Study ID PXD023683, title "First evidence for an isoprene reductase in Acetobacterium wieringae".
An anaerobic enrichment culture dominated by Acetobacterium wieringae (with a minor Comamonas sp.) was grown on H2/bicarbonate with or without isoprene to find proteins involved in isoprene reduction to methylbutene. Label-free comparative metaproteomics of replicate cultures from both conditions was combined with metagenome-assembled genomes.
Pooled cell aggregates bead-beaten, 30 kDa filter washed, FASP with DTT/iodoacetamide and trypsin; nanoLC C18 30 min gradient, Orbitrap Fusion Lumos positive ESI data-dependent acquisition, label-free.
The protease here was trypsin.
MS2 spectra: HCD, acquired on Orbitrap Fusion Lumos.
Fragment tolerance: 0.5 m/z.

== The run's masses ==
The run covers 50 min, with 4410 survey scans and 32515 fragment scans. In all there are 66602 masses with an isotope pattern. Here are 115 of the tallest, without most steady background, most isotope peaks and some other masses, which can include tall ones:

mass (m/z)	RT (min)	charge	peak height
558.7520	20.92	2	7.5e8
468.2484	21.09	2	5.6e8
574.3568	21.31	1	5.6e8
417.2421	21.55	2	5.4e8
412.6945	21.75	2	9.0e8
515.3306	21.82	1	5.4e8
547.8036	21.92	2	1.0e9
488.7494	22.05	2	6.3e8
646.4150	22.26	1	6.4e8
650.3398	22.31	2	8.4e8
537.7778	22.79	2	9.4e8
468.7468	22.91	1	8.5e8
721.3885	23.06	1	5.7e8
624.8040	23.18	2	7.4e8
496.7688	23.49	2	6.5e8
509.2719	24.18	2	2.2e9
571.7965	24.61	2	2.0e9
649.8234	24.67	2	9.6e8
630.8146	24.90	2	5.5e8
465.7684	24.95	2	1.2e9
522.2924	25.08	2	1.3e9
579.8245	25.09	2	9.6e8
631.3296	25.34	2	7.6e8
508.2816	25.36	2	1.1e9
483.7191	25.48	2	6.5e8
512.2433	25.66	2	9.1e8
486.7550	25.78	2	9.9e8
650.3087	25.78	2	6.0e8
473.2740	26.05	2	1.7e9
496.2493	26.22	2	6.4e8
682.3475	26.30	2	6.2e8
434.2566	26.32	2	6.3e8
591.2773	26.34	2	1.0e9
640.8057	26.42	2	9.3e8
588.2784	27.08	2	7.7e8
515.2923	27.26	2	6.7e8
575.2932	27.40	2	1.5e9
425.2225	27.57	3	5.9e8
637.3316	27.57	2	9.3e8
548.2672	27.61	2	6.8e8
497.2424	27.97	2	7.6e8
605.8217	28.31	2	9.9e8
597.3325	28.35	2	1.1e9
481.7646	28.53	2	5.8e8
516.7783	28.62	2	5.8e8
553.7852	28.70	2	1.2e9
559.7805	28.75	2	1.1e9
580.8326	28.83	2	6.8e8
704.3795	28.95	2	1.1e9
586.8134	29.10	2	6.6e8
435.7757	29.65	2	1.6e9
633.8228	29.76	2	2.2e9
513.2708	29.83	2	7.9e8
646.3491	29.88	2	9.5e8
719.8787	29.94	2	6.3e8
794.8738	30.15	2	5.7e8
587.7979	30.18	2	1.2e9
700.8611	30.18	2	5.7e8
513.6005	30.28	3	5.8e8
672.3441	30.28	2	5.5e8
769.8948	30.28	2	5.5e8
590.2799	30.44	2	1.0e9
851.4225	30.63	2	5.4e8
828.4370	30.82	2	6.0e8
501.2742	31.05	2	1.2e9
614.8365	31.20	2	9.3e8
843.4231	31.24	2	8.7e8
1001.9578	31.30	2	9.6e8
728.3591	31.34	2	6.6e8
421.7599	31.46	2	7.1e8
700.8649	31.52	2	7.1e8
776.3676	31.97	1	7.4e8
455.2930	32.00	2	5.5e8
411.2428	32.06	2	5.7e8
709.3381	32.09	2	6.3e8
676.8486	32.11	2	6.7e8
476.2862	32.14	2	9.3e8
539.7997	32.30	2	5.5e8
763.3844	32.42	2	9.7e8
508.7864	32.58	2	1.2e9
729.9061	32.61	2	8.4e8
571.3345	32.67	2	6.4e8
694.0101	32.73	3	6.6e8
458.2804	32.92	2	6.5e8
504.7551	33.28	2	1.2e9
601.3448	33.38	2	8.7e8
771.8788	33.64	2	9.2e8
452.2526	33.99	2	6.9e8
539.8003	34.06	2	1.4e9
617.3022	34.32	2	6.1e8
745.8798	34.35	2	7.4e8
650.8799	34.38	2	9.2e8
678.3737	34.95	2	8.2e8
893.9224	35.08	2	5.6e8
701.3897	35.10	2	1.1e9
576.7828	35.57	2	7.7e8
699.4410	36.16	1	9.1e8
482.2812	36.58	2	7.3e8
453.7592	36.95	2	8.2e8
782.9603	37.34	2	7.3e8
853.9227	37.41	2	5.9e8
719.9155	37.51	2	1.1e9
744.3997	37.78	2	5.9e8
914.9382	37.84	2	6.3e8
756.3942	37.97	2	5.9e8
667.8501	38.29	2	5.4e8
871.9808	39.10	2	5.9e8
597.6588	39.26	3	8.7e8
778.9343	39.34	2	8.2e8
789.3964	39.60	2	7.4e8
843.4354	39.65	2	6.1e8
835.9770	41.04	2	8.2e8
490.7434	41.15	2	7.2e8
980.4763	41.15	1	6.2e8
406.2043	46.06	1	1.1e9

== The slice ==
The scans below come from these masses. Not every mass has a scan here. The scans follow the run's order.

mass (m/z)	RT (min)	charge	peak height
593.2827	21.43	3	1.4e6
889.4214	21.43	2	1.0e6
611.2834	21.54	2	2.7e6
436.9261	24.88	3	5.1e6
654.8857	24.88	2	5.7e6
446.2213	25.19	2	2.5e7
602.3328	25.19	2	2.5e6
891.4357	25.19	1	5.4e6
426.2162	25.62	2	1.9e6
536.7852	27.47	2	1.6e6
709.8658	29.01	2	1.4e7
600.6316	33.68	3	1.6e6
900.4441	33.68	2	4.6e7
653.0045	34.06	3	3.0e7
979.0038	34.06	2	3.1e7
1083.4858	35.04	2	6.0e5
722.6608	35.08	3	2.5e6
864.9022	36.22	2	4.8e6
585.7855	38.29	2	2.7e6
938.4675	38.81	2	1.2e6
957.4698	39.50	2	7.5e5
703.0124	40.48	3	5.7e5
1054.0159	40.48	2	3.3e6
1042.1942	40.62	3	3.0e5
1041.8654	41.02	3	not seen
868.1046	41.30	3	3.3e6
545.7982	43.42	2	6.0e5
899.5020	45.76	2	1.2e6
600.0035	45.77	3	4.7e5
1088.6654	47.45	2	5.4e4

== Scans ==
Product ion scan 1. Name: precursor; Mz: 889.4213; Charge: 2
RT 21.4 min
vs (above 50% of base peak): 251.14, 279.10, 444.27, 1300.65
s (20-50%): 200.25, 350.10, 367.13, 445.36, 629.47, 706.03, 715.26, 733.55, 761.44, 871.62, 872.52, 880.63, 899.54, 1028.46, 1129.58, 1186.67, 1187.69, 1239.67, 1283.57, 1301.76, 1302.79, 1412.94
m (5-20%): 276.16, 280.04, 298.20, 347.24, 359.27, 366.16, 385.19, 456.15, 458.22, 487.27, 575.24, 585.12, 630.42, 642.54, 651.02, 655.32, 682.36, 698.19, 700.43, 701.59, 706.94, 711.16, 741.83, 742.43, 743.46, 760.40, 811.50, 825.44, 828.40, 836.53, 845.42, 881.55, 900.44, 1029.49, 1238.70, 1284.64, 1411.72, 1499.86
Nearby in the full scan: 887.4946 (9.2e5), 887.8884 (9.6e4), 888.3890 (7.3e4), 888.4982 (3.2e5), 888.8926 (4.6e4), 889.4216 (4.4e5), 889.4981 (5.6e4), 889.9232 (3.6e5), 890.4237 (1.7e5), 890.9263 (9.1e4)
Putative peptide: DYAQNGTEAQAGKPAEK, almost certain, 99%
What each peak is: 276.16 = y2 +EK; 347.24 = y3 +A; 444.27 = y4 +P; 629.47 = y6 +GK; 700.43 = y7 +A; 828.40 = y8 +Q; 899.54 = y9 +A; 1028.46 = y10 +E; 1129.58 = y11 +T; 1186.67 = y12 +G; 1300.65 = y13 +N; 651.02 = y13 2+; 1499.86 = y15 +AQ; 279.10 = b2 +DY; 350.10 = b3 +A; 682.36 = y7-H2O; 1411.72 = y14-NH3; 575.24 = b5-NH3; 251.14 = a2; 880.63 = p-H2O 2+; 445.36 = y4 isotope; 630.42 = y6 isotope; 900.44 = y9 isotope; 1029.49 = y10 isotope; 1187.69 = y12 isotope; 1301.76 = y13 isotope

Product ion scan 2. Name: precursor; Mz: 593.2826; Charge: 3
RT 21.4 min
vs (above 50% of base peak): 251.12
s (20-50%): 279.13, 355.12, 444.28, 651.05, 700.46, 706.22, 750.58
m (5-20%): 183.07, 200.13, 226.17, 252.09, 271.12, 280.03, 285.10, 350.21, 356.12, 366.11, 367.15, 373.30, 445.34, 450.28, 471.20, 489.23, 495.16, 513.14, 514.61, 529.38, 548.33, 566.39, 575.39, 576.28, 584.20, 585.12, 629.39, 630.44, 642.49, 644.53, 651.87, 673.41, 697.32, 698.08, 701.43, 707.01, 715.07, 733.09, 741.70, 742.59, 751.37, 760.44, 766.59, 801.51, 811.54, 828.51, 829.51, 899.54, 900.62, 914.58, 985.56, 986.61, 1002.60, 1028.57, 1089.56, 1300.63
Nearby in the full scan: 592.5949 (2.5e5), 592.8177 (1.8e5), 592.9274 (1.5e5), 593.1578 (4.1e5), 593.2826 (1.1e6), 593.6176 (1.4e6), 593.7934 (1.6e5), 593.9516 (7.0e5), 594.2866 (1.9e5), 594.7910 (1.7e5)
The same neutral mass as scan 1, in a different charge state and at about the same time. Shared peaks include scan 1's y4, y6, y7, y8, y9, y10, y13 and y13 2+.
Putative peptide: DYAQNGTEAQAGKPAEK, almost certain, 99%
What each peak is: 444.28 = y4; 629.39 = y6 +GK; 700.46 = y7 +A; 828.51 = y8 +Q; 899.54 = y9 +A; 1028.57 = y10 +E; 1300.63 = y13 +NGT; 651.05 = y13 2+; 715.07 = y14 2+ +Q; 750.58 = y15 2+ +A; 279.13 = b2 +DY; 350.21 = b3 +A; 575.39 = b11 2+; 566.39 = b11-H2O 2+; 251.12 = a2; 445.34 = y4 isotope; 630.44 = y6 isotope; 701.43 = y7 isotope; 829.51 = y8 isotope; 900.62 = y9 isotope

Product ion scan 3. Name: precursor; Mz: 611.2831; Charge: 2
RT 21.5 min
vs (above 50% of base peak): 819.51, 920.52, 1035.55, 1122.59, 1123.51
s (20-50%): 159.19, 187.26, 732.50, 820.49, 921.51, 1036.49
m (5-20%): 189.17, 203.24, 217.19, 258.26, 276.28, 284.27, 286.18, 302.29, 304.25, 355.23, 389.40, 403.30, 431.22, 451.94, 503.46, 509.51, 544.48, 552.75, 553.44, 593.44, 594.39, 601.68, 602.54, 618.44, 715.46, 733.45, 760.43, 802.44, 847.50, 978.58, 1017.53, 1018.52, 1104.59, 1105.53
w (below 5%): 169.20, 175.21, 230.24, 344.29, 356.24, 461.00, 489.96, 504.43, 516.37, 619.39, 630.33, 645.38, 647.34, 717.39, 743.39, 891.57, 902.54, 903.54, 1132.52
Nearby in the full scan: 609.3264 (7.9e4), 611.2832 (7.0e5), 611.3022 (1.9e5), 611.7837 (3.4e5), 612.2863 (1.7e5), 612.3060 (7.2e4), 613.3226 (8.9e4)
Putative peptide: VSDTSNDNIEK, almost certain, 99%
What each peak is: 276.28 = y2 +EK; 389.40 = y3 +I; 503.46 = y4 +N; 618.44 = y5 +D; 732.50 = y6 +N; 819.51 = y7 +S; 920.52 = y8 +T; 461.00 = y8 2+; 1035.55 = y9 +D; 1122.59 = y10 +S; 187.26 = b2 +VS; 302.29 = b3 +D; 403.30 = b4 +T; 258.26 = y2-H2O; 715.46 = y6-NH3; 802.44 = y7-NH3; 902.54 = y8-H2O; 903.54 = y8-NH3; 1017.53 = y9-H2O; 509.51 = y9-H2O 2+; 1104.59 = y10-H2O; 169.20 = b2-H2O; 284.27 = b3-H2O; 159.19 = a2; 602.54 = p-H2O 2+; 504.43 = y4 isotope; 619.39 = y5 isotope; 733.45 = y6 isotope; 820.49 = y7 isotope; 921.51 = y8 isotope; 1036.49 = y9 isotope; 1123.51 = y10 isotope

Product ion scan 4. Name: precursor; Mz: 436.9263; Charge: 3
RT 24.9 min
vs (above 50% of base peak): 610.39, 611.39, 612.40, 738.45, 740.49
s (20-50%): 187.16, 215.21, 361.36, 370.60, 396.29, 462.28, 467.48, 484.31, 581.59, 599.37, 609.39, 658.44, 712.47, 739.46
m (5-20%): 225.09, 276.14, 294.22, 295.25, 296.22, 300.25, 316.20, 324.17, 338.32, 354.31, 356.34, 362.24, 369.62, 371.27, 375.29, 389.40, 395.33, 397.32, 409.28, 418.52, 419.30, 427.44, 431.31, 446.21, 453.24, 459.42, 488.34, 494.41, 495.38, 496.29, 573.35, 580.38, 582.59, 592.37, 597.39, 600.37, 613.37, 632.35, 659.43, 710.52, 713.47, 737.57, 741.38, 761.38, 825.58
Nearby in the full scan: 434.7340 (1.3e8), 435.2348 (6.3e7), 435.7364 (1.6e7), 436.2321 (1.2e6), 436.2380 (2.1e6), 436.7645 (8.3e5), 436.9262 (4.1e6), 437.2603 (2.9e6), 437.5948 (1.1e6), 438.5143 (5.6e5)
Putative peptide: KQNIIIHSVEK, almost certain, 99%
What each peak is: 276.14 = y2 +EK; 375.29 = y3 +V; 462.28 = y4 +S; 599.37 = y5 +H; 300.25 = y5 2+; 712.47 = y6 +I; 825.58 = y7 +I; 371.27 = b3 +KQN; 484.31 = b4 +I; 597.39 = b5 +I; 710.52 = b6 +I; 600.37 = y5 isotope; 713.47 = y6 isotope

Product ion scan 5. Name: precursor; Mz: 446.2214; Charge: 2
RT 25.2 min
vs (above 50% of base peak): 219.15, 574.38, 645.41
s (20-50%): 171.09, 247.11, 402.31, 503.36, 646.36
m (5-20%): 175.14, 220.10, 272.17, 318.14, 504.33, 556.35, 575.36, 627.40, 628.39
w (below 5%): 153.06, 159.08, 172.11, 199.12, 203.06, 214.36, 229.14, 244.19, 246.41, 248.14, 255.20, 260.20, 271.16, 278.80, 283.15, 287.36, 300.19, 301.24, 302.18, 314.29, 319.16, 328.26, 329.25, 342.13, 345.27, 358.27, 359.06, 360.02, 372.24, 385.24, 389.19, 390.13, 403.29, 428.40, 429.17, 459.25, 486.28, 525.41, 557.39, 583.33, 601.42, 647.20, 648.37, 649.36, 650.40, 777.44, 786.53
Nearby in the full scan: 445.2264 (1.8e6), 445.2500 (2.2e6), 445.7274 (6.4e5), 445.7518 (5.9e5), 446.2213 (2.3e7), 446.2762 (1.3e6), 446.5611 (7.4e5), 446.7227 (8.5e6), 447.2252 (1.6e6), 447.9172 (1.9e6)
Putative peptide: DMAATGGIR, almost certain, 99%
What each peak is: 175.14 = y1 +R; 345.27 = y3 +GI; 402.31 = y4 +G; 503.36 = y5 +T; 574.38 = y6 +A; 645.41 = y7 +A; 247.11 = b2 +DM; 318.14 = b3 +A; 389.19 = b4 +A; 328.26 = y3-NH3; 385.24 = y4-NH3; 486.28 = y5-NH3; 556.35 = y6-H2O; 627.40 = y7-H2O; 229.14 = b2-H2O; 300.19 = b3-H2O; 219.15 = a2; 403.29 = y4 isotope; 504.33 = y5 isotope; 575.36 = y6 isotope; 646.36 = y7 isotope

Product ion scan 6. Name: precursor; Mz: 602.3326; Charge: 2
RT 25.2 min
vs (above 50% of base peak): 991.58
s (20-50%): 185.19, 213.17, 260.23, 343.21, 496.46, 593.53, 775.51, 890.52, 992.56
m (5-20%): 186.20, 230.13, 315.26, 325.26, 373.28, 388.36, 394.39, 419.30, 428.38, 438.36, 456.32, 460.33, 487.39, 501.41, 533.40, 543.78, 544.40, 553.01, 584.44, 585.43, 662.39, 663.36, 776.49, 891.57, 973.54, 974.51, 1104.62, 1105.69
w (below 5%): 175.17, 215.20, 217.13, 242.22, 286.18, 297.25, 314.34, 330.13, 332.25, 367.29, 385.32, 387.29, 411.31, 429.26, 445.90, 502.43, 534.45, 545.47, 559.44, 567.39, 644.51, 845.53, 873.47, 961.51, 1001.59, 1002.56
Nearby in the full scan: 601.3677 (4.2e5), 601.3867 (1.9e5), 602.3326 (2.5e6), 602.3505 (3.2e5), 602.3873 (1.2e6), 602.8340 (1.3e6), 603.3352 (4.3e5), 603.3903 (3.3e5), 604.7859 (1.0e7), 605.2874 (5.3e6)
Putative peptide: VLTDLENSGKK, almost certain, 99%
What each peak is: 332.25 = y3 +GKK; 419.30 = y4 +S; 533.40 = y5 +N; 662.39 = y6 +E; 775.51 = y7 +L; 388.36 = y7 2+; 890.52 = y8 +D; 445.90 = y8 2+; 991.58 = y9 +T; 496.46 = y9 2+; 1104.62 = y10 +L; 553.01 = y10 2+; 213.17 = b2 +VL; 429.26 = b4 +TD; 315.26 = y3-NH3; 873.47 = y8-NH3; 973.54 = y9-H2O; 487.39 = y9-H2O 2+; 297.25 = b3-NH3; 411.31 = b4-H2O; 185.19 = a2; 286.18 = a3; 593.53 = p-H2O 2+; 534.45 = y5 isotope; 663.36 = y6 isotope; 776.49 = y7 isotope; 891.57 = y8 isotope; 992.56 = y9 isotope; 1105.69 = y10 isotope

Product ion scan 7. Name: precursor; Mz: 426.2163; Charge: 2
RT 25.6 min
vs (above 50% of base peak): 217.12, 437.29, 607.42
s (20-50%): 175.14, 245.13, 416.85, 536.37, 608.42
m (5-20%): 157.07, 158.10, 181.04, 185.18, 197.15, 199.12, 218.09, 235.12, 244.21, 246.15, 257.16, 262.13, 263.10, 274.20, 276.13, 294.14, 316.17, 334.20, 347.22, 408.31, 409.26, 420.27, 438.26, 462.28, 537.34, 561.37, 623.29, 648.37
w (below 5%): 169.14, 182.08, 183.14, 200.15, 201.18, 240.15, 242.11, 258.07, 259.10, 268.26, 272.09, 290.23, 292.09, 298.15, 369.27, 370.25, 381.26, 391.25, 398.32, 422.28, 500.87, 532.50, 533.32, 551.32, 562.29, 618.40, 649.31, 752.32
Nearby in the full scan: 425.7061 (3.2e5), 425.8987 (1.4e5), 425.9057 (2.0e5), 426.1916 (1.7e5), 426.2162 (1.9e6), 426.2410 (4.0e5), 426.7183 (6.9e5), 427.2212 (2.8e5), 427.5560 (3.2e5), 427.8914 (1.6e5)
Putative peptide: DEAVYVR, almost certain, 98%
What each peak is: 175.14 = y1 +R; 274.20 = y2 +V; 437.29 = y3 +Y; 536.37 = y4 +V; 607.42 = y5 +A; 245.13 = b2 +DE; 316.17 = b3 +A; 257.16 = y2-NH3; 420.27 = y3-NH3; 298.15 = b3-H2O; 217.12 = a2; 438.26 = y3 isotope; 537.34 = y4 isotope; 608.42 = y5 isotope

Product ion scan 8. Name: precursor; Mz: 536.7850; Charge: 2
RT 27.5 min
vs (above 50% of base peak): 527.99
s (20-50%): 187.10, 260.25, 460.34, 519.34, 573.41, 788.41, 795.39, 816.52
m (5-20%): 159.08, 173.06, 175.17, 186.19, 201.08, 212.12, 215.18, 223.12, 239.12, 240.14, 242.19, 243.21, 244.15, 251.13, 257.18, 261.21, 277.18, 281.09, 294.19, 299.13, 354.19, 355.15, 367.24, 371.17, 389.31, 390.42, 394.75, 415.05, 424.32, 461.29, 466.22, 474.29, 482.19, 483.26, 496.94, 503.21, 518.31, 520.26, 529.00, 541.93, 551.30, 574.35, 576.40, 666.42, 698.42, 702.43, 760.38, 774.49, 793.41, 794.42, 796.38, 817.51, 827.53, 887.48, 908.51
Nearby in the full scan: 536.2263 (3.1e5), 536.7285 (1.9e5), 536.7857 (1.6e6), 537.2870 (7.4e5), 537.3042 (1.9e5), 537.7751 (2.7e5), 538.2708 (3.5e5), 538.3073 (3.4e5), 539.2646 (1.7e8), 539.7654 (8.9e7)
Putative peptide: QQNEIAELK, almost certain, 98%
What each peak is: 260.25 = y2 +LK; 389.31 = y3 +E; 460.34 = y4 +A; 573.41 = y5 +I; 702.43 = y6 +E; 816.52 = y7 +N; 257.18 = b2 +QQ; 371.17 = b3 +N; 242.19 = y2-H2O; 239.12 = b2-H2O; 240.14 = b2-NH3; 354.19 = b3-NH3; 482.19 = b4-H2O; 483.26 = b4-NH3; 666.42 = b6-H2O; 795.39 = b7-H2O; 908.51 = b8-H2O; 527.99 = p-H2O 2+; 461.29 = y4 isotope; 574.35 = y5 isotope; 817.51 = y7 isotope

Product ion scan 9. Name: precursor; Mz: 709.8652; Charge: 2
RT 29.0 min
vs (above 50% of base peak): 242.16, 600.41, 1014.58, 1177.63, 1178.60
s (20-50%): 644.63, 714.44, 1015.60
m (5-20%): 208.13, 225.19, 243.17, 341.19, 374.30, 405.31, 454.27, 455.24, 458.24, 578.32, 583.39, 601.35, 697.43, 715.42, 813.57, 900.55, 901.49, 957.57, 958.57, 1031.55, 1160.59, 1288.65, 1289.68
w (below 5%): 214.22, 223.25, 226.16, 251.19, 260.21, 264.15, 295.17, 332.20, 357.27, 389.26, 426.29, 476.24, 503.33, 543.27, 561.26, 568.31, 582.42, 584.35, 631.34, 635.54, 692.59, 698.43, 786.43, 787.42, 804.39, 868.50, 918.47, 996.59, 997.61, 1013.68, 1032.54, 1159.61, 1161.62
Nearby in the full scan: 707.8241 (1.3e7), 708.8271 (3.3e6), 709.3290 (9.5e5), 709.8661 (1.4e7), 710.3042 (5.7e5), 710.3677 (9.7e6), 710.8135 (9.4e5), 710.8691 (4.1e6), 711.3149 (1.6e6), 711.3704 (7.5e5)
Putative peptide: IQYGGSVNPENIK, almost certain, 99%
What each peak is: 260.21 = y2 +IK; 374.30 = y3 +N; 503.33 = y4 +E; 600.41 = y5 +P; 714.44 = y6 +N; 813.57 = y7 +V; 900.55 = y8 +S; 957.57 = y9 +G; 1014.58 = y10 +G; 1177.63 = y11 +Y; 242.16 = b2 +IQ; 405.31 = b3 +Y; 357.27 = y3-NH3; 582.42 = y5-H2O; 583.39 = y5-NH3; 697.43 = y6-NH3; 996.59 = y10-H2O; 997.61 = y10-NH3; 1160.59 = y11-NH3; 1288.65 = y12-NH3; 644.63 = y12-H2O 2+; 225.19 = b2-NH3; 214.22 = a2; 578.32 = a6; 584.35 = y5-NH3 isotope; 601.35 = y5 isotope; 698.43 = y6-NH3 isotope; 715.42 = y6 isotope; 901.49 = y8 isotope; 958.57 = y9 isotope; 1015.60 = y10 isotope; 1161.62 = y11-NH3 isotope; 1178.60 = y11 isotope; 1289.68 = y12-NH3 isotope

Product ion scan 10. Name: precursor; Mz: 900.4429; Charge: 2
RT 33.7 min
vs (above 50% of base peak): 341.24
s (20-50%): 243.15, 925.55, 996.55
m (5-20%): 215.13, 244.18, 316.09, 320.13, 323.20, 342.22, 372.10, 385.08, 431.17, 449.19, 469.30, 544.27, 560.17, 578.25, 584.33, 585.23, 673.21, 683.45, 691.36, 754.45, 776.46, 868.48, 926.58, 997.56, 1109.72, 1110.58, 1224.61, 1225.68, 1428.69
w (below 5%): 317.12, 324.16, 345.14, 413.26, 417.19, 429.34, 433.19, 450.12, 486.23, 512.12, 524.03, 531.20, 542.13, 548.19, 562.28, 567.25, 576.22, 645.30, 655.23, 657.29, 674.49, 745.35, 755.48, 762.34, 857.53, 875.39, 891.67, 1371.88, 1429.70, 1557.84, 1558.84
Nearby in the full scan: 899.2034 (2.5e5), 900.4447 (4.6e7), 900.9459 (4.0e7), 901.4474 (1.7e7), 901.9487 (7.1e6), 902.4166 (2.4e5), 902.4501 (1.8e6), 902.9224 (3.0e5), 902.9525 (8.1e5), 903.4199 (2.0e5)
Putative peptide: LEEGFDIAGNAVDGAPPK, almost certain, 99%
What each peak is: 244.18 = y2 +PK; 341.24 = y3 +P; 469.30 = y5 +GA; 584.33 = y6 +D; 683.45 = y7 +V; 754.45 = y8 +A; 868.48 = y9 +N; 925.55 = y10 +G; 996.55 = y11 +A; 1109.72 = y12 +I; 1224.61 = y13 +D; 1428.69 = y15 +GF; 1557.84 = y16 +E; 243.15 = b2 +LE; 372.10 = b3 +E; 429.34 = b4 +G; 576.22 = b5 +F; 691.36 = b6 +D; 875.39 = b8 +IA; 323.20 = y3-H2O; 567.25 = y6-NH3; 673.21 = b6-H2O; 857.53 = b8-H2O; 215.13 = a2; 776.46 = a7; 755.48 = y8 isotope; 926.58 = y10 isotope; 997.56 = y11 isotope; 1225.68 = y13 isotope; 1429.70 = y15 isotope; 1558.84 = y16 isotope

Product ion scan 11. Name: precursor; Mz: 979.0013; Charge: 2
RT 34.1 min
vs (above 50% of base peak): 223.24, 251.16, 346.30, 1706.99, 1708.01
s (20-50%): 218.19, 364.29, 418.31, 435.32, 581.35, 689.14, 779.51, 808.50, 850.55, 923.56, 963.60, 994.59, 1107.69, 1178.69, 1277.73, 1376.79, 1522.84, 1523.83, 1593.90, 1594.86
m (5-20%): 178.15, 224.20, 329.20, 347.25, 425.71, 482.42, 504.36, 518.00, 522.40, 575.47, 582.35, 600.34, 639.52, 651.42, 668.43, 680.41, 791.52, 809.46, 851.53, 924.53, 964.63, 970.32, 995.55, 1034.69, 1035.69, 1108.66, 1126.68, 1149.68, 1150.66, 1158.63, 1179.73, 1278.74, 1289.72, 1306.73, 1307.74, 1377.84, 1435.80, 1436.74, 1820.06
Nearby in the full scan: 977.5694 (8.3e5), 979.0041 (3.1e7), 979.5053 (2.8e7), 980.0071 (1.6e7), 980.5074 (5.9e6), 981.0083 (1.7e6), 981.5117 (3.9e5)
Putative peptide: HILASEQALADQVYAEAK, almost certain, 99%
What each peak is: 218.19 = y2 +AK; 347.25 = y3 +E; 418.31 = y4 +A; 581.35 = y5 +Y; 680.41 = y6 +V; 808.50 = y7 +Q; 923.56 = y8 +D; 994.59 = y9 +A; 1107.69 = y10 +L; 1178.69 = y11 +A; 1306.73 = y12 +Q; 1435.80 = y13 +E; 1522.84 = y14 +S; 1593.90 = y15 +A; 1706.99 = y16 +L; 1820.06 = y17 +I; 251.16 = b2 +HI; 364.29 = b3 +L; 435.32 = b4 +A; 522.40 = b5 +S; 651.42 = b6 +E; 779.51 = b7 +Q; 850.55 = b8 +A; 963.60 = b9 +L; 482.42 = b9 2+; 1034.69 = b10 +A; 518.00 = b10 2+; 1149.68 = b11 +D; 575.47 = b11 2+; 1277.73 = b12 +Q; 639.52 = b12 2+; 1376.79 = b13 +V; 689.14 = b13 2+; 329.20 = y3-H2O; 791.52 = y7-NH3; 1289.72 = y12-NH3; 346.30 = b3-H2O; 504.36 = b5-H2O; 223.24 = a2; 970.32 = p-H2O 2+; 582.35 = y5 isotope; 809.46 = y7 isotope; 851.53 = b8 isotope; 924.53 = y8 isotope; 964.63 = b9 isotope; 995.55 = y9 isotope; 1035.69 = b10 isotope; 1108.66 = y10 isotope; 1150.66 = b11 isotope; 1179.73 = y11 isotope; 1278.74 = b12 isotope; 1307.74 = y12 isotope; 1377.84 = b13 isotope; 1436.74 = y13 isotope; 1523.83 = y14 isotope; 1594.86 = y15 isotope; 1708.01 = y16 isotope

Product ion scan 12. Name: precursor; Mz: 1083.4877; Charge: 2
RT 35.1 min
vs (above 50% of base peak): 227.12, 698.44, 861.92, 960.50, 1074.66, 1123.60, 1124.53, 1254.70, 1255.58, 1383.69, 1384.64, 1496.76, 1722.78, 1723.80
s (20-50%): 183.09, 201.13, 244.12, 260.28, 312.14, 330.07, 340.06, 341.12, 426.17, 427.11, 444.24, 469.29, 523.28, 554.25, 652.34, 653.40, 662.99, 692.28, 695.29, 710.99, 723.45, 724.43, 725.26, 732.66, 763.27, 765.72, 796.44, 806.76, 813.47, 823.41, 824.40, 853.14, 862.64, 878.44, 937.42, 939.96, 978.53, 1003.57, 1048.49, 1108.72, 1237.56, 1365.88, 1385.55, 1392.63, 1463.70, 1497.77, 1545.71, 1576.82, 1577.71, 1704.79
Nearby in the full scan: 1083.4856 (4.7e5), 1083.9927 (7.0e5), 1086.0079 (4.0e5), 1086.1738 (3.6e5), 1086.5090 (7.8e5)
Putative peptide: EAENPELEMYFDHTEAIK, almost certain, 99%
What each peak is: 260.28 = y2 +IK; 698.44 = y6; 813.47 = y7 +D; 960.50 = y8 +F; 1123.60 = y9 +Y; 1254.70 = y10 +M; 1383.69 = y11 +E; 692.28 = y11 2+; 1496.76 = y12 +L; 1722.78 = y14 +PE; 861.92 = y14 2+; 201.13 = b2 +EA; 330.07 = b3 +E; 444.24 = b4 +N; 796.44 = y7-NH3; 1237.56 = y10-NH3; 1704.79 = y14-H2O; 183.09 = b2-H2O; 312.14 = b3-H2O; 426.17 = b4-H2O; 523.28 = b5-H2O; 652.34 = b6-H2O; 1074.66 = p-H2O 2+; 1124.53 = y9 isotope; 1255.58 = y10 isotope; 1384.64 = y11 isotope; 1497.77 = y12 isotope; 1723.80 = y14 isotope

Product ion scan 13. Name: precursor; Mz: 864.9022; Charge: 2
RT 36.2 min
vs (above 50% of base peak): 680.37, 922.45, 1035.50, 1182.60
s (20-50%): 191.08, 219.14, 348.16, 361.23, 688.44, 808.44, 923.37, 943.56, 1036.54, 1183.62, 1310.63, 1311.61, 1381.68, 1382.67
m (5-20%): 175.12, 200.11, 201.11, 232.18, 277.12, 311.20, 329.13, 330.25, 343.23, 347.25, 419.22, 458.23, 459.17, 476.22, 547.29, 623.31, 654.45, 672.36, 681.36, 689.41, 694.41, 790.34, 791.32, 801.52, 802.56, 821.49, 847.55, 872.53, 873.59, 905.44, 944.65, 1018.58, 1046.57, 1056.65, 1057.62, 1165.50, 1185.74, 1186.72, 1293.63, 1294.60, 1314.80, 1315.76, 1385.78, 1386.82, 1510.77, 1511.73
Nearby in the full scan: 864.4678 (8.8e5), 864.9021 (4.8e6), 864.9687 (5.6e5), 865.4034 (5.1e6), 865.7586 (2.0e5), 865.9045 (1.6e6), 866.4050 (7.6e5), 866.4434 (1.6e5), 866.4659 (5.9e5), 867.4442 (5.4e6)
Putative peptide: AFEAQFLNQGFDEGR, almost certain, 99%
What each peak is: 175.12 = y1 +R; 232.18 = y2 +G; 361.23 = y3 +E; 476.22 = y4 +D; 623.31 = y5 +F; 680.37 = y6 +G; 808.44 = y7 +Q; 922.45 = y8 +N; 1035.50 = y9 +L; 1182.60 = y10 +F; 1310.63 = y11 +Q; 1381.68 = y12 +A; 1510.77 = y13 +E; 219.14 = b2 +AF; 348.16 = b3 +E; 419.22 = b4 +A; 547.29 = b5 +Q; 694.41 = b6 +F; 343.23 = y3-H2O; 458.23 = y4-H2O; 459.17 = y4-NH3; 791.32 = y7-NH3; 905.44 = y8-NH3; 1018.58 = y9-NH3; 1165.50 = y10-NH3; 1293.63 = y11-NH3; 191.08 = a2; 790.34 = y7-H2O or b7-NH3; 681.36 = y6 isotope; 923.37 = y8 isotope; 1036.54 = y9 isotope; 1183.62 = y10 isotope; 1294.60 = y11-NH3 isotope; 1311.61 = y11 isotope; 1382.67 = y12 isotope; 1511.73 = y13 isotope

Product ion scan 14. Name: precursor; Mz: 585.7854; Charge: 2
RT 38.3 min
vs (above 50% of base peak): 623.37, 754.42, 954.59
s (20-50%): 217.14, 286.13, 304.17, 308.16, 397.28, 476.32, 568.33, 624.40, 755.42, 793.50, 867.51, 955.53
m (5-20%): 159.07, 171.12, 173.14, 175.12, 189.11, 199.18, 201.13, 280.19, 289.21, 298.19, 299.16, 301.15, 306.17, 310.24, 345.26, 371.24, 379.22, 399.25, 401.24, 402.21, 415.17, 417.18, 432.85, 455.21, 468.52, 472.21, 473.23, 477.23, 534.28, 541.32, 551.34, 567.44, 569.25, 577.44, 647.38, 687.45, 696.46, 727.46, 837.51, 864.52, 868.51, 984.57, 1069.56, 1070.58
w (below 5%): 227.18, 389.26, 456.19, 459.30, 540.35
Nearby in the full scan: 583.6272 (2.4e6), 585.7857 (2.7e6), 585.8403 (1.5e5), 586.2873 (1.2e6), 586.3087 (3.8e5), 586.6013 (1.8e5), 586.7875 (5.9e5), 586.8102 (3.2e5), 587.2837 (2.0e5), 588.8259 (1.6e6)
Putative peptide: TDSLMFMGLR, almost certain, 99%
What each peak is: 175.12 = y1 +R; 345.26 = y3 +GL; 476.32 = y4 +M; 623.37 = y5 +F; 754.42 = y6 +M; 867.51 = y7 +L; 954.59 = y8 +S; 1069.56 = y9 +D; 217.14 = b2 +TD; 304.17 = b3 +S; 417.18 = b4 +L; 459.30 = y4-NH3; 199.18 = b2-H2O; 286.13 = b3-H2O; 399.25 = b4-H2O; 189.11 = a2; 389.26 = a4; 477.23 = y4 isotope; 624.40 = y5 isotope; 755.42 = y6 isotope; 868.51 = y7 isotope; 955.53 = y8 isotope; 1070.58 = y9 isotope

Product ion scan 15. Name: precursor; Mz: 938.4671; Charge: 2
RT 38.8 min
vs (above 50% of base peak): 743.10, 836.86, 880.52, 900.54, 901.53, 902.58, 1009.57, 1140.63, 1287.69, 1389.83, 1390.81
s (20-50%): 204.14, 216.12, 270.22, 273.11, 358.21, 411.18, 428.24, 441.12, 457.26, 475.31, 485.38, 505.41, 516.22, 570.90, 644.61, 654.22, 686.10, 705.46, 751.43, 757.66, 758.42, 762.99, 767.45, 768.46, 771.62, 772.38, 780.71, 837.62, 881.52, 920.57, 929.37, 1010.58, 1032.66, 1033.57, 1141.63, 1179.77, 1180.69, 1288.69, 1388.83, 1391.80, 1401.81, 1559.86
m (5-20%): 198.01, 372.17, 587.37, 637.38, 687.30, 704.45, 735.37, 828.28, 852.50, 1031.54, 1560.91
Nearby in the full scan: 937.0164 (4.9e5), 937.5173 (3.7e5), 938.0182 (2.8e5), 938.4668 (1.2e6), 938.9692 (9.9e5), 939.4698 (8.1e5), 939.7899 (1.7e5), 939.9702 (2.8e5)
Putative peptide: KGQNPELIEMFNTGLAN, almost certain, 99%
What each peak is: 204.14 = y2 +AN; 475.31 = y5 +TGL; 428.24 = b4; 654.22 = b6 +PE; 767.45 = b7 +L; 880.52 = b8 +I; 1009.57 = b9 +E; 505.41 = b9 2+; 1140.63 = b10 +M; 570.90 = b10 2+; 1287.69 = b11 +F; 644.61 = b11 2+; 1401.81 = b12 +N; 1559.86 = b14 +TG; 457.26 = y5-H2O; 411.18 = b4-NH3; 637.38 = b6-NH3; 852.50 = a8; 929.37 = p-H2O 2+; 768.46 = b7 isotope; 881.52 = b8 isotope; 1010.58 = b9 isotope; 1141.63 = b10 isotope; 1288.69 = b11 isotope; 1560.91 = b14 isotope

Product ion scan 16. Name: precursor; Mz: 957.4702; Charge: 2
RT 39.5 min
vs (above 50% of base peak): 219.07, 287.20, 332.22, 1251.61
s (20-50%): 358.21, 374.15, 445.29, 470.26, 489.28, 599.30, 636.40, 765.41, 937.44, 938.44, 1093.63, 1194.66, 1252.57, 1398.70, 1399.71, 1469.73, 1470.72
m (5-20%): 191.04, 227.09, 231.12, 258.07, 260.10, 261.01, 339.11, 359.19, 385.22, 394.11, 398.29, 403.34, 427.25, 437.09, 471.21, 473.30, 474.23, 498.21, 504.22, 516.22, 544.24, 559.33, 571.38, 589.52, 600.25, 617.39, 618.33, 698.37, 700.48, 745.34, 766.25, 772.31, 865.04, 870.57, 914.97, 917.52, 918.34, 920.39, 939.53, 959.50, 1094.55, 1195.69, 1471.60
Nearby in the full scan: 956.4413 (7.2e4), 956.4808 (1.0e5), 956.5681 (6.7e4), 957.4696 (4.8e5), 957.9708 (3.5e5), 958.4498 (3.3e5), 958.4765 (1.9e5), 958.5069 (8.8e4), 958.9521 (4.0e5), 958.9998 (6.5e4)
Putative peptide: SMIIAFGTGVGDEFNVEK, almost certain, 99%
What each peak is: 489.28 = y4; 636.40 = y5 +F; 765.41 = y6 +E; 937.44 = y8 +GD; 1093.63 = y10 +GV; 1194.66 = y11 +T; 1251.61 = y12 +G; 1398.70 = y13 +F; 1469.73 = y14 +A; 219.07 = b2 +SM; 332.22 = b3 +I; 445.29 = b4 +I; 516.22 = b5 +A; 358.21 = y3-NH3; 920.39 = y8-NH3; 427.25 = b4-H2O; 959.50 = b10-H2O; 191.04 = a2; 938.44 = y8 isotope; 1094.55 = y10 isotope; 1195.69 = y11 isotope; 1252.57 = y12 isotope; 1399.71 = y13 isotope; 1470.72 = y14 isotope

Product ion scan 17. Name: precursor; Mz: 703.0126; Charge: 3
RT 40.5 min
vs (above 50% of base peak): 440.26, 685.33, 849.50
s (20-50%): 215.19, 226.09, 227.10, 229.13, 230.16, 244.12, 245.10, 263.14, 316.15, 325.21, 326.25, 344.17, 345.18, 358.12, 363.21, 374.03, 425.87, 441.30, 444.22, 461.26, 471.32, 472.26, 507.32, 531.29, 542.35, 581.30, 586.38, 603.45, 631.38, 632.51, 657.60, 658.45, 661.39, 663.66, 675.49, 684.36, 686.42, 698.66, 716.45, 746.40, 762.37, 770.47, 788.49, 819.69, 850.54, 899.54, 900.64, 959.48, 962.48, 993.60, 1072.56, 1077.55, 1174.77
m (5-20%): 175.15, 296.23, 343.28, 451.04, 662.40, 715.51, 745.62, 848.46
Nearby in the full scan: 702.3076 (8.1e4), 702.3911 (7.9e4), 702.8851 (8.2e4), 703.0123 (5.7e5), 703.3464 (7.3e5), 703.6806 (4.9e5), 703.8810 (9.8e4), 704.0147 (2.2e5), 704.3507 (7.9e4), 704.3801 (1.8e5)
Putative peptide: MNATAADLLEDISTGQISEK, highly likely, 90%
What each peak is: 363.21 = y3 +SEK; 661.39 = y6 +GQI; 762.37 = y7 +T; 849.50 = y8 +S; 962.48 = y9 +I; 1077.55 = y10 +D; 788.49 = b8; 586.38 = y5-H2O; 229.13 = b2-NH3; 471.32 = b5-H2O; 472.26 = b5-NH3; 542.35 = b6-H2O; 770.47 = b8-H2O; 461.26 = a5; 662.40 = y6 isotope; 850.54 = y8 isotope

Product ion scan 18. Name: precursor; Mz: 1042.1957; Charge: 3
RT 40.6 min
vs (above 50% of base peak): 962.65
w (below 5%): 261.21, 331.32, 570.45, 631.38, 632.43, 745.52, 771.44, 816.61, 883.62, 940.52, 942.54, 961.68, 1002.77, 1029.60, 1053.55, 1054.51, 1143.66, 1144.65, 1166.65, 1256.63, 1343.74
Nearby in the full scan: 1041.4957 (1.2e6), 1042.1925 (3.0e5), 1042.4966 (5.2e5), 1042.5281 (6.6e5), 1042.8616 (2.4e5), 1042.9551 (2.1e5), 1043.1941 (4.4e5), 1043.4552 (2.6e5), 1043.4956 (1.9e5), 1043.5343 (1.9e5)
Putative peptide: SIPLEN(deam)GLAEDLIQTDASINSGNSGGPLVNK, about even, 55% or SIPLENGLAEDLIQTDASINSGNSGGPLVNK as its M+1 isotope, less likely, 15%
What each peak is (first sequence): 261.21 = y2 +NK; 570.45 = y5 +PLV; 771.44 = y8 +SGG; 942.54 = y10 +GN; 1029.60 = y11 +S; 1143.66 = y12 +N; 1343.74 = y14 +SI; 1144.65 = y12 isotope

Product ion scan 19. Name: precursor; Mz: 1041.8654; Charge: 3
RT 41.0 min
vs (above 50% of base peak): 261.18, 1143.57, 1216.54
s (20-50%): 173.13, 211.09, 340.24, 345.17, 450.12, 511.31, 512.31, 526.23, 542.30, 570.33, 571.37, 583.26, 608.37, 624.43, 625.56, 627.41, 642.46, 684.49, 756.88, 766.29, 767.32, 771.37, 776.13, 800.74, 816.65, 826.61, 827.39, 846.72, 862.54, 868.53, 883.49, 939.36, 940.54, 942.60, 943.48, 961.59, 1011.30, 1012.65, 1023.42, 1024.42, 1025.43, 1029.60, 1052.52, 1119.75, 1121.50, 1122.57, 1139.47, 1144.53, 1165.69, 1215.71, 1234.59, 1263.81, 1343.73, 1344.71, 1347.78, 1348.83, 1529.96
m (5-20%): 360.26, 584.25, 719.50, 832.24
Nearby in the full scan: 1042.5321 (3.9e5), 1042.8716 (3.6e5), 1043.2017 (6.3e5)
Putative peptide: SIPLENGLAEDLIQTDASINSGNSGGPLVNK, highly likely, 90%
What each peak is: 261.18 = y2 +NK; 360.26 = y3 +V; 570.33 = y5 +PL; 627.41 = y6 +G; 684.49 = y7 +G; 771.37 = y8 +S; 942.60 = y10 +GN; 1029.60 = y11 +S; 1143.57 = y12 +N; 1343.73 = y14 +SI; 1529.96 = y16 +DA; 1024.42 = b10; 1139.47 = b11 +D; 868.53 = y9-NH3; 1121.50 = b11-H2O; 1122.57 = b11-NH3; 1234.59 = b12-H2O; 1347.78 = b13-H2O; 846.72 = b16-H2O 2+; 173.13 = a2; 512.31 = a5; 943.48 = y10 isotope; 1025.43 = b10 isotope; 1144.53 = y12 isotope; 1344.71 = y14 isotope

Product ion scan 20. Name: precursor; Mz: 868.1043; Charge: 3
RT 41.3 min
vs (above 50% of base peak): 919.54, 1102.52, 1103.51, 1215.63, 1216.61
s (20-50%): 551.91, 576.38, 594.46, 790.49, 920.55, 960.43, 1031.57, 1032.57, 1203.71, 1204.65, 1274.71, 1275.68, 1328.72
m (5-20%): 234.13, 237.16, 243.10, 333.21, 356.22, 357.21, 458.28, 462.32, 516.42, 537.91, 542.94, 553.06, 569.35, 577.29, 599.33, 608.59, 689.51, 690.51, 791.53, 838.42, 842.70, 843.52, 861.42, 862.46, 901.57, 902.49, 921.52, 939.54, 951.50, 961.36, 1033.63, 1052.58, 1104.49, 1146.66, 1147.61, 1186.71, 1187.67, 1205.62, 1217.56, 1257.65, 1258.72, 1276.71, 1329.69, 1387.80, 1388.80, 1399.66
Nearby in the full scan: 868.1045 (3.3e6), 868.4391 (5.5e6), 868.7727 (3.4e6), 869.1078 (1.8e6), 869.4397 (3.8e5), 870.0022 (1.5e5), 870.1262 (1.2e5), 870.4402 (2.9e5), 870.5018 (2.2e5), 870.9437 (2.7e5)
Putative peptide: YTDEGASHVAAIIAGNLETLNEVSK, almost certain, 99%
What each peak is: 234.13 = y2 +SK; 333.21 = y3 +V; 462.32 = y4 +E; 576.38 = y5 +N; 689.51 = y6 +L; 790.49 = y7 +T; 919.54 = y8 +E; 1032.57 = y9 +L; 1146.66 = y10 +N; 1203.71 = y11 +G; 1274.71 = y12 +A; 1387.80 = y13 +I; 861.42 = b8; 960.43 = b9 +V; 1031.57 = b10 +A; 516.42 = b10 2+; 1102.52 = b11 +A; 551.91 = b11 2+; 1215.63 = b12 +I; 608.59 = b12 2+; 1328.72 = b13 +I; 1399.66 = b14 +A; 842.70 = b17 2+ +GNL; 901.57 = y8-H2O; 1186.71 = y11-NH3; 1257.65 = y12-NH3; 599.33 = b12-H2O 2+; 237.16 = a2; 577.29 = y5 isotope; 690.51 = y6 isotope; 791.53 = y7 isotope; 862.46 = b8 isotope; 920.55 = y8 isotope; 961.36 = b9 isotope; 1033.63 = y9 isotope; 1103.51 = b11 isotope; 1147.61 = y10 isotope; 1187.67 = y11-NH3 isotope; 1204.65 = y11 isotope; 1216.61 = b12 isotope; 1258.72 = y12-NH3 isotope; 1275.68 = y12 isotope; 1329.69 = b13 isotope; 1388.80 = y13 isotope

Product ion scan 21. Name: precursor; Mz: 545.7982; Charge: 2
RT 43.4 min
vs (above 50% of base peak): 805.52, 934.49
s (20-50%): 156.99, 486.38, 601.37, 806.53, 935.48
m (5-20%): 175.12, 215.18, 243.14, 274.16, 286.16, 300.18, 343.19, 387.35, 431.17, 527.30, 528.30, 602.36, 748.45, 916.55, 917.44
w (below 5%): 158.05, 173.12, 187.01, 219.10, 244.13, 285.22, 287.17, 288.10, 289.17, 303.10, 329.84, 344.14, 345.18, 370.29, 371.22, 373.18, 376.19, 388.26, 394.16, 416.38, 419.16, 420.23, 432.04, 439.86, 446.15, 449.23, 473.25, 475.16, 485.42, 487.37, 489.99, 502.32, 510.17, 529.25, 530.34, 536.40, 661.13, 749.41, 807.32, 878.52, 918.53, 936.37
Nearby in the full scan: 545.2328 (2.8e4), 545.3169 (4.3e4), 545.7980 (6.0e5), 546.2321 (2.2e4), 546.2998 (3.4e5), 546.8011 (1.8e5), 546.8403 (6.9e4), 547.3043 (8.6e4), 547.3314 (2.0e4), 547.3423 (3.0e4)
Putative peptide: (carb)-LEGFDVLVR, highly likely, 85%
What each peak is: 175.12 = y1 +R; 274.16 = y2 +V; 387.35 = y3 +L; 486.38 = y4 +V; 601.37 = y5 +D; 748.45 = y6 +F; 805.52 = y7 +G; 934.49 = y8 +E; 156.99 = b1 +(carb)-L; 286.16 = b2 +E; 343.19 = b3 +G; 916.55 = b8; 370.29 = y3-NH3; 388.26 = y3 isotope; 487.37 = y4 isotope; 602.36 = y5 isotope; 749.41 = y6 isotope; 806.53 = y7 isotope; 935.48 = y8 isotope

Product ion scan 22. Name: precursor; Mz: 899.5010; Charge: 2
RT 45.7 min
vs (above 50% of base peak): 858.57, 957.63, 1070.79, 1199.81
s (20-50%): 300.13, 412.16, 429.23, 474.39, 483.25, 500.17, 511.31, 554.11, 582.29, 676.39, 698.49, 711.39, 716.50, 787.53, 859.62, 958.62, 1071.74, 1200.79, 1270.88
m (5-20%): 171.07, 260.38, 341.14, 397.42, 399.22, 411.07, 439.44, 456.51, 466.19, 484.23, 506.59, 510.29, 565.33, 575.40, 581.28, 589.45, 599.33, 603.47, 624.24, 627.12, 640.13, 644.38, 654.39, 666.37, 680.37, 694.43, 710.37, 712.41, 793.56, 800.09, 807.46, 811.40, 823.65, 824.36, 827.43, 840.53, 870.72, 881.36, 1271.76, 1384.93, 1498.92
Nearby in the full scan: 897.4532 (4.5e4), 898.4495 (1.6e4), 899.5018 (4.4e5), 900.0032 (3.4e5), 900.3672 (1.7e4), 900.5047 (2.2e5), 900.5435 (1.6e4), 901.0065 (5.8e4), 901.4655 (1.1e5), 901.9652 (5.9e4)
Putative peptide: VAENNAEIVAALETLIK, almost certain, 99%
What each peak is: 260.38 = y2 +IK; 474.39 = y4 +TL; 603.47 = y5 +E; 716.50 = y6 +L; 787.53 = y7 +A; 858.57 = y8 +A; 957.63 = y9 +V; 1070.79 = y10 +I; 1199.81 = y11 +E; 1270.88 = y12 +A; 1384.93 = y13 +N; 1498.92 = y14 +N; 171.07 = b2 +VA; 300.13 = b3 +E; 599.33 = b6 +NNA; 698.49 = y6-H2O; 840.53 = y8-H2O; 510.29 = b5-H2O; 511.31 = b5-NH3; 581.28 = b6-H2O; 582.29 = b6-NH3; 710.37 = b7-H2O; 711.39 = b7-NH3; 824.36 = b8-NH3; 712.41 = b7-NH3 isotope; 859.62 = y8 isotope; 958.62 = y9 isotope; 1071.74 = y10 isotope; 1200.79 = y11 isotope; 1271.76 = y12 isotope

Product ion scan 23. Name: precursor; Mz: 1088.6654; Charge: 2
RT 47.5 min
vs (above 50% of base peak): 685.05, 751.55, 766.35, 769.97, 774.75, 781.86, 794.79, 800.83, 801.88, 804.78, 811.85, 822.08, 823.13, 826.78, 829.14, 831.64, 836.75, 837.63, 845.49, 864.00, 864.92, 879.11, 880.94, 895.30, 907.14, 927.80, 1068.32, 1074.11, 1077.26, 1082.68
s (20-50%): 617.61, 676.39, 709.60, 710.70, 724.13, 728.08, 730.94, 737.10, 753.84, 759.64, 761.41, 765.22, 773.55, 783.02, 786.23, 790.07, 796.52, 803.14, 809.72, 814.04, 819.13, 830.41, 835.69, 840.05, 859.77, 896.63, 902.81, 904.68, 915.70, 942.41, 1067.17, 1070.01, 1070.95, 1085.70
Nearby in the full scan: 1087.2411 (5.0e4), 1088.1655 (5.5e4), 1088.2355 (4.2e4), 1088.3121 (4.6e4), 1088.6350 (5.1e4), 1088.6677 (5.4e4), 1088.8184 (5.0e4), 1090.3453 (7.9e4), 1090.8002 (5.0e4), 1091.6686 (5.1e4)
Putative peptide: no confident match

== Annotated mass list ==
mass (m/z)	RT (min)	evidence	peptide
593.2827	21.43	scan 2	DYAQNGTEAQAGKPAEK
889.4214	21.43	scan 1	DYAQNGTEAQAGKPAEK
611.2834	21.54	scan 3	VSDTSNDNIEK
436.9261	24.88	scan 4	KQNIIIHSVEK
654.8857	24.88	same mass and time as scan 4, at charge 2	KQNIIIHSVEK
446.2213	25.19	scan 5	DMAATGGIR
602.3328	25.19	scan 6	VLTDLENSGKK
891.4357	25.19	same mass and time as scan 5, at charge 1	DMAATGGIR
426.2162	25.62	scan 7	DEAVYVR
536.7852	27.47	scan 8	QQNEIAELK
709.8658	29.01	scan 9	IQYGGSVNPENIK
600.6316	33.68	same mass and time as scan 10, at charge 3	LEEGFDIAGNAVDGAPPK
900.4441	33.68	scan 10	LEEGFDIAGNAVDGAPPK
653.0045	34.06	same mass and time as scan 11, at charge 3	HILASEQALADQVYAEAK
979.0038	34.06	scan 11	HILASEQALADQVYAEAK
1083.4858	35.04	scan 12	EAENPELEMYFDHTEAIK
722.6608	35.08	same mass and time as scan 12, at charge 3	EAENPELEMYFDHTEAIK
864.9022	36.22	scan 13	AFEAQFLNQGFDEGR
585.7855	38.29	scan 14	TDSLMFMGLR
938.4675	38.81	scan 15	KGQNPELIEMFNTGLAN
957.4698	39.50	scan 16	SMIIAFGTGVGDEFNVEK
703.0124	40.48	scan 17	MNATAADLLEDISTGQISEK
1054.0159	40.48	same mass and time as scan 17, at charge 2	MNATAADLLEDISTGQISEK
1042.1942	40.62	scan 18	SIPLEN(deam)GLAEDLIQTDASINSGNSGGPLVNK (uncertain)
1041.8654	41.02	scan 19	SIPLENGLAEDLIQTDASINSGNSGGPLVNK
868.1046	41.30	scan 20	YTDEGASHVAAIIAGNLETLNEVSK
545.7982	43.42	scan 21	(carb)-LEGFDVLVR
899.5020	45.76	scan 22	VAENNAEIVAALETLIK
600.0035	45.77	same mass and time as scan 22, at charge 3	VAENNAEIVAALETLIK
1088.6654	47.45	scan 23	no label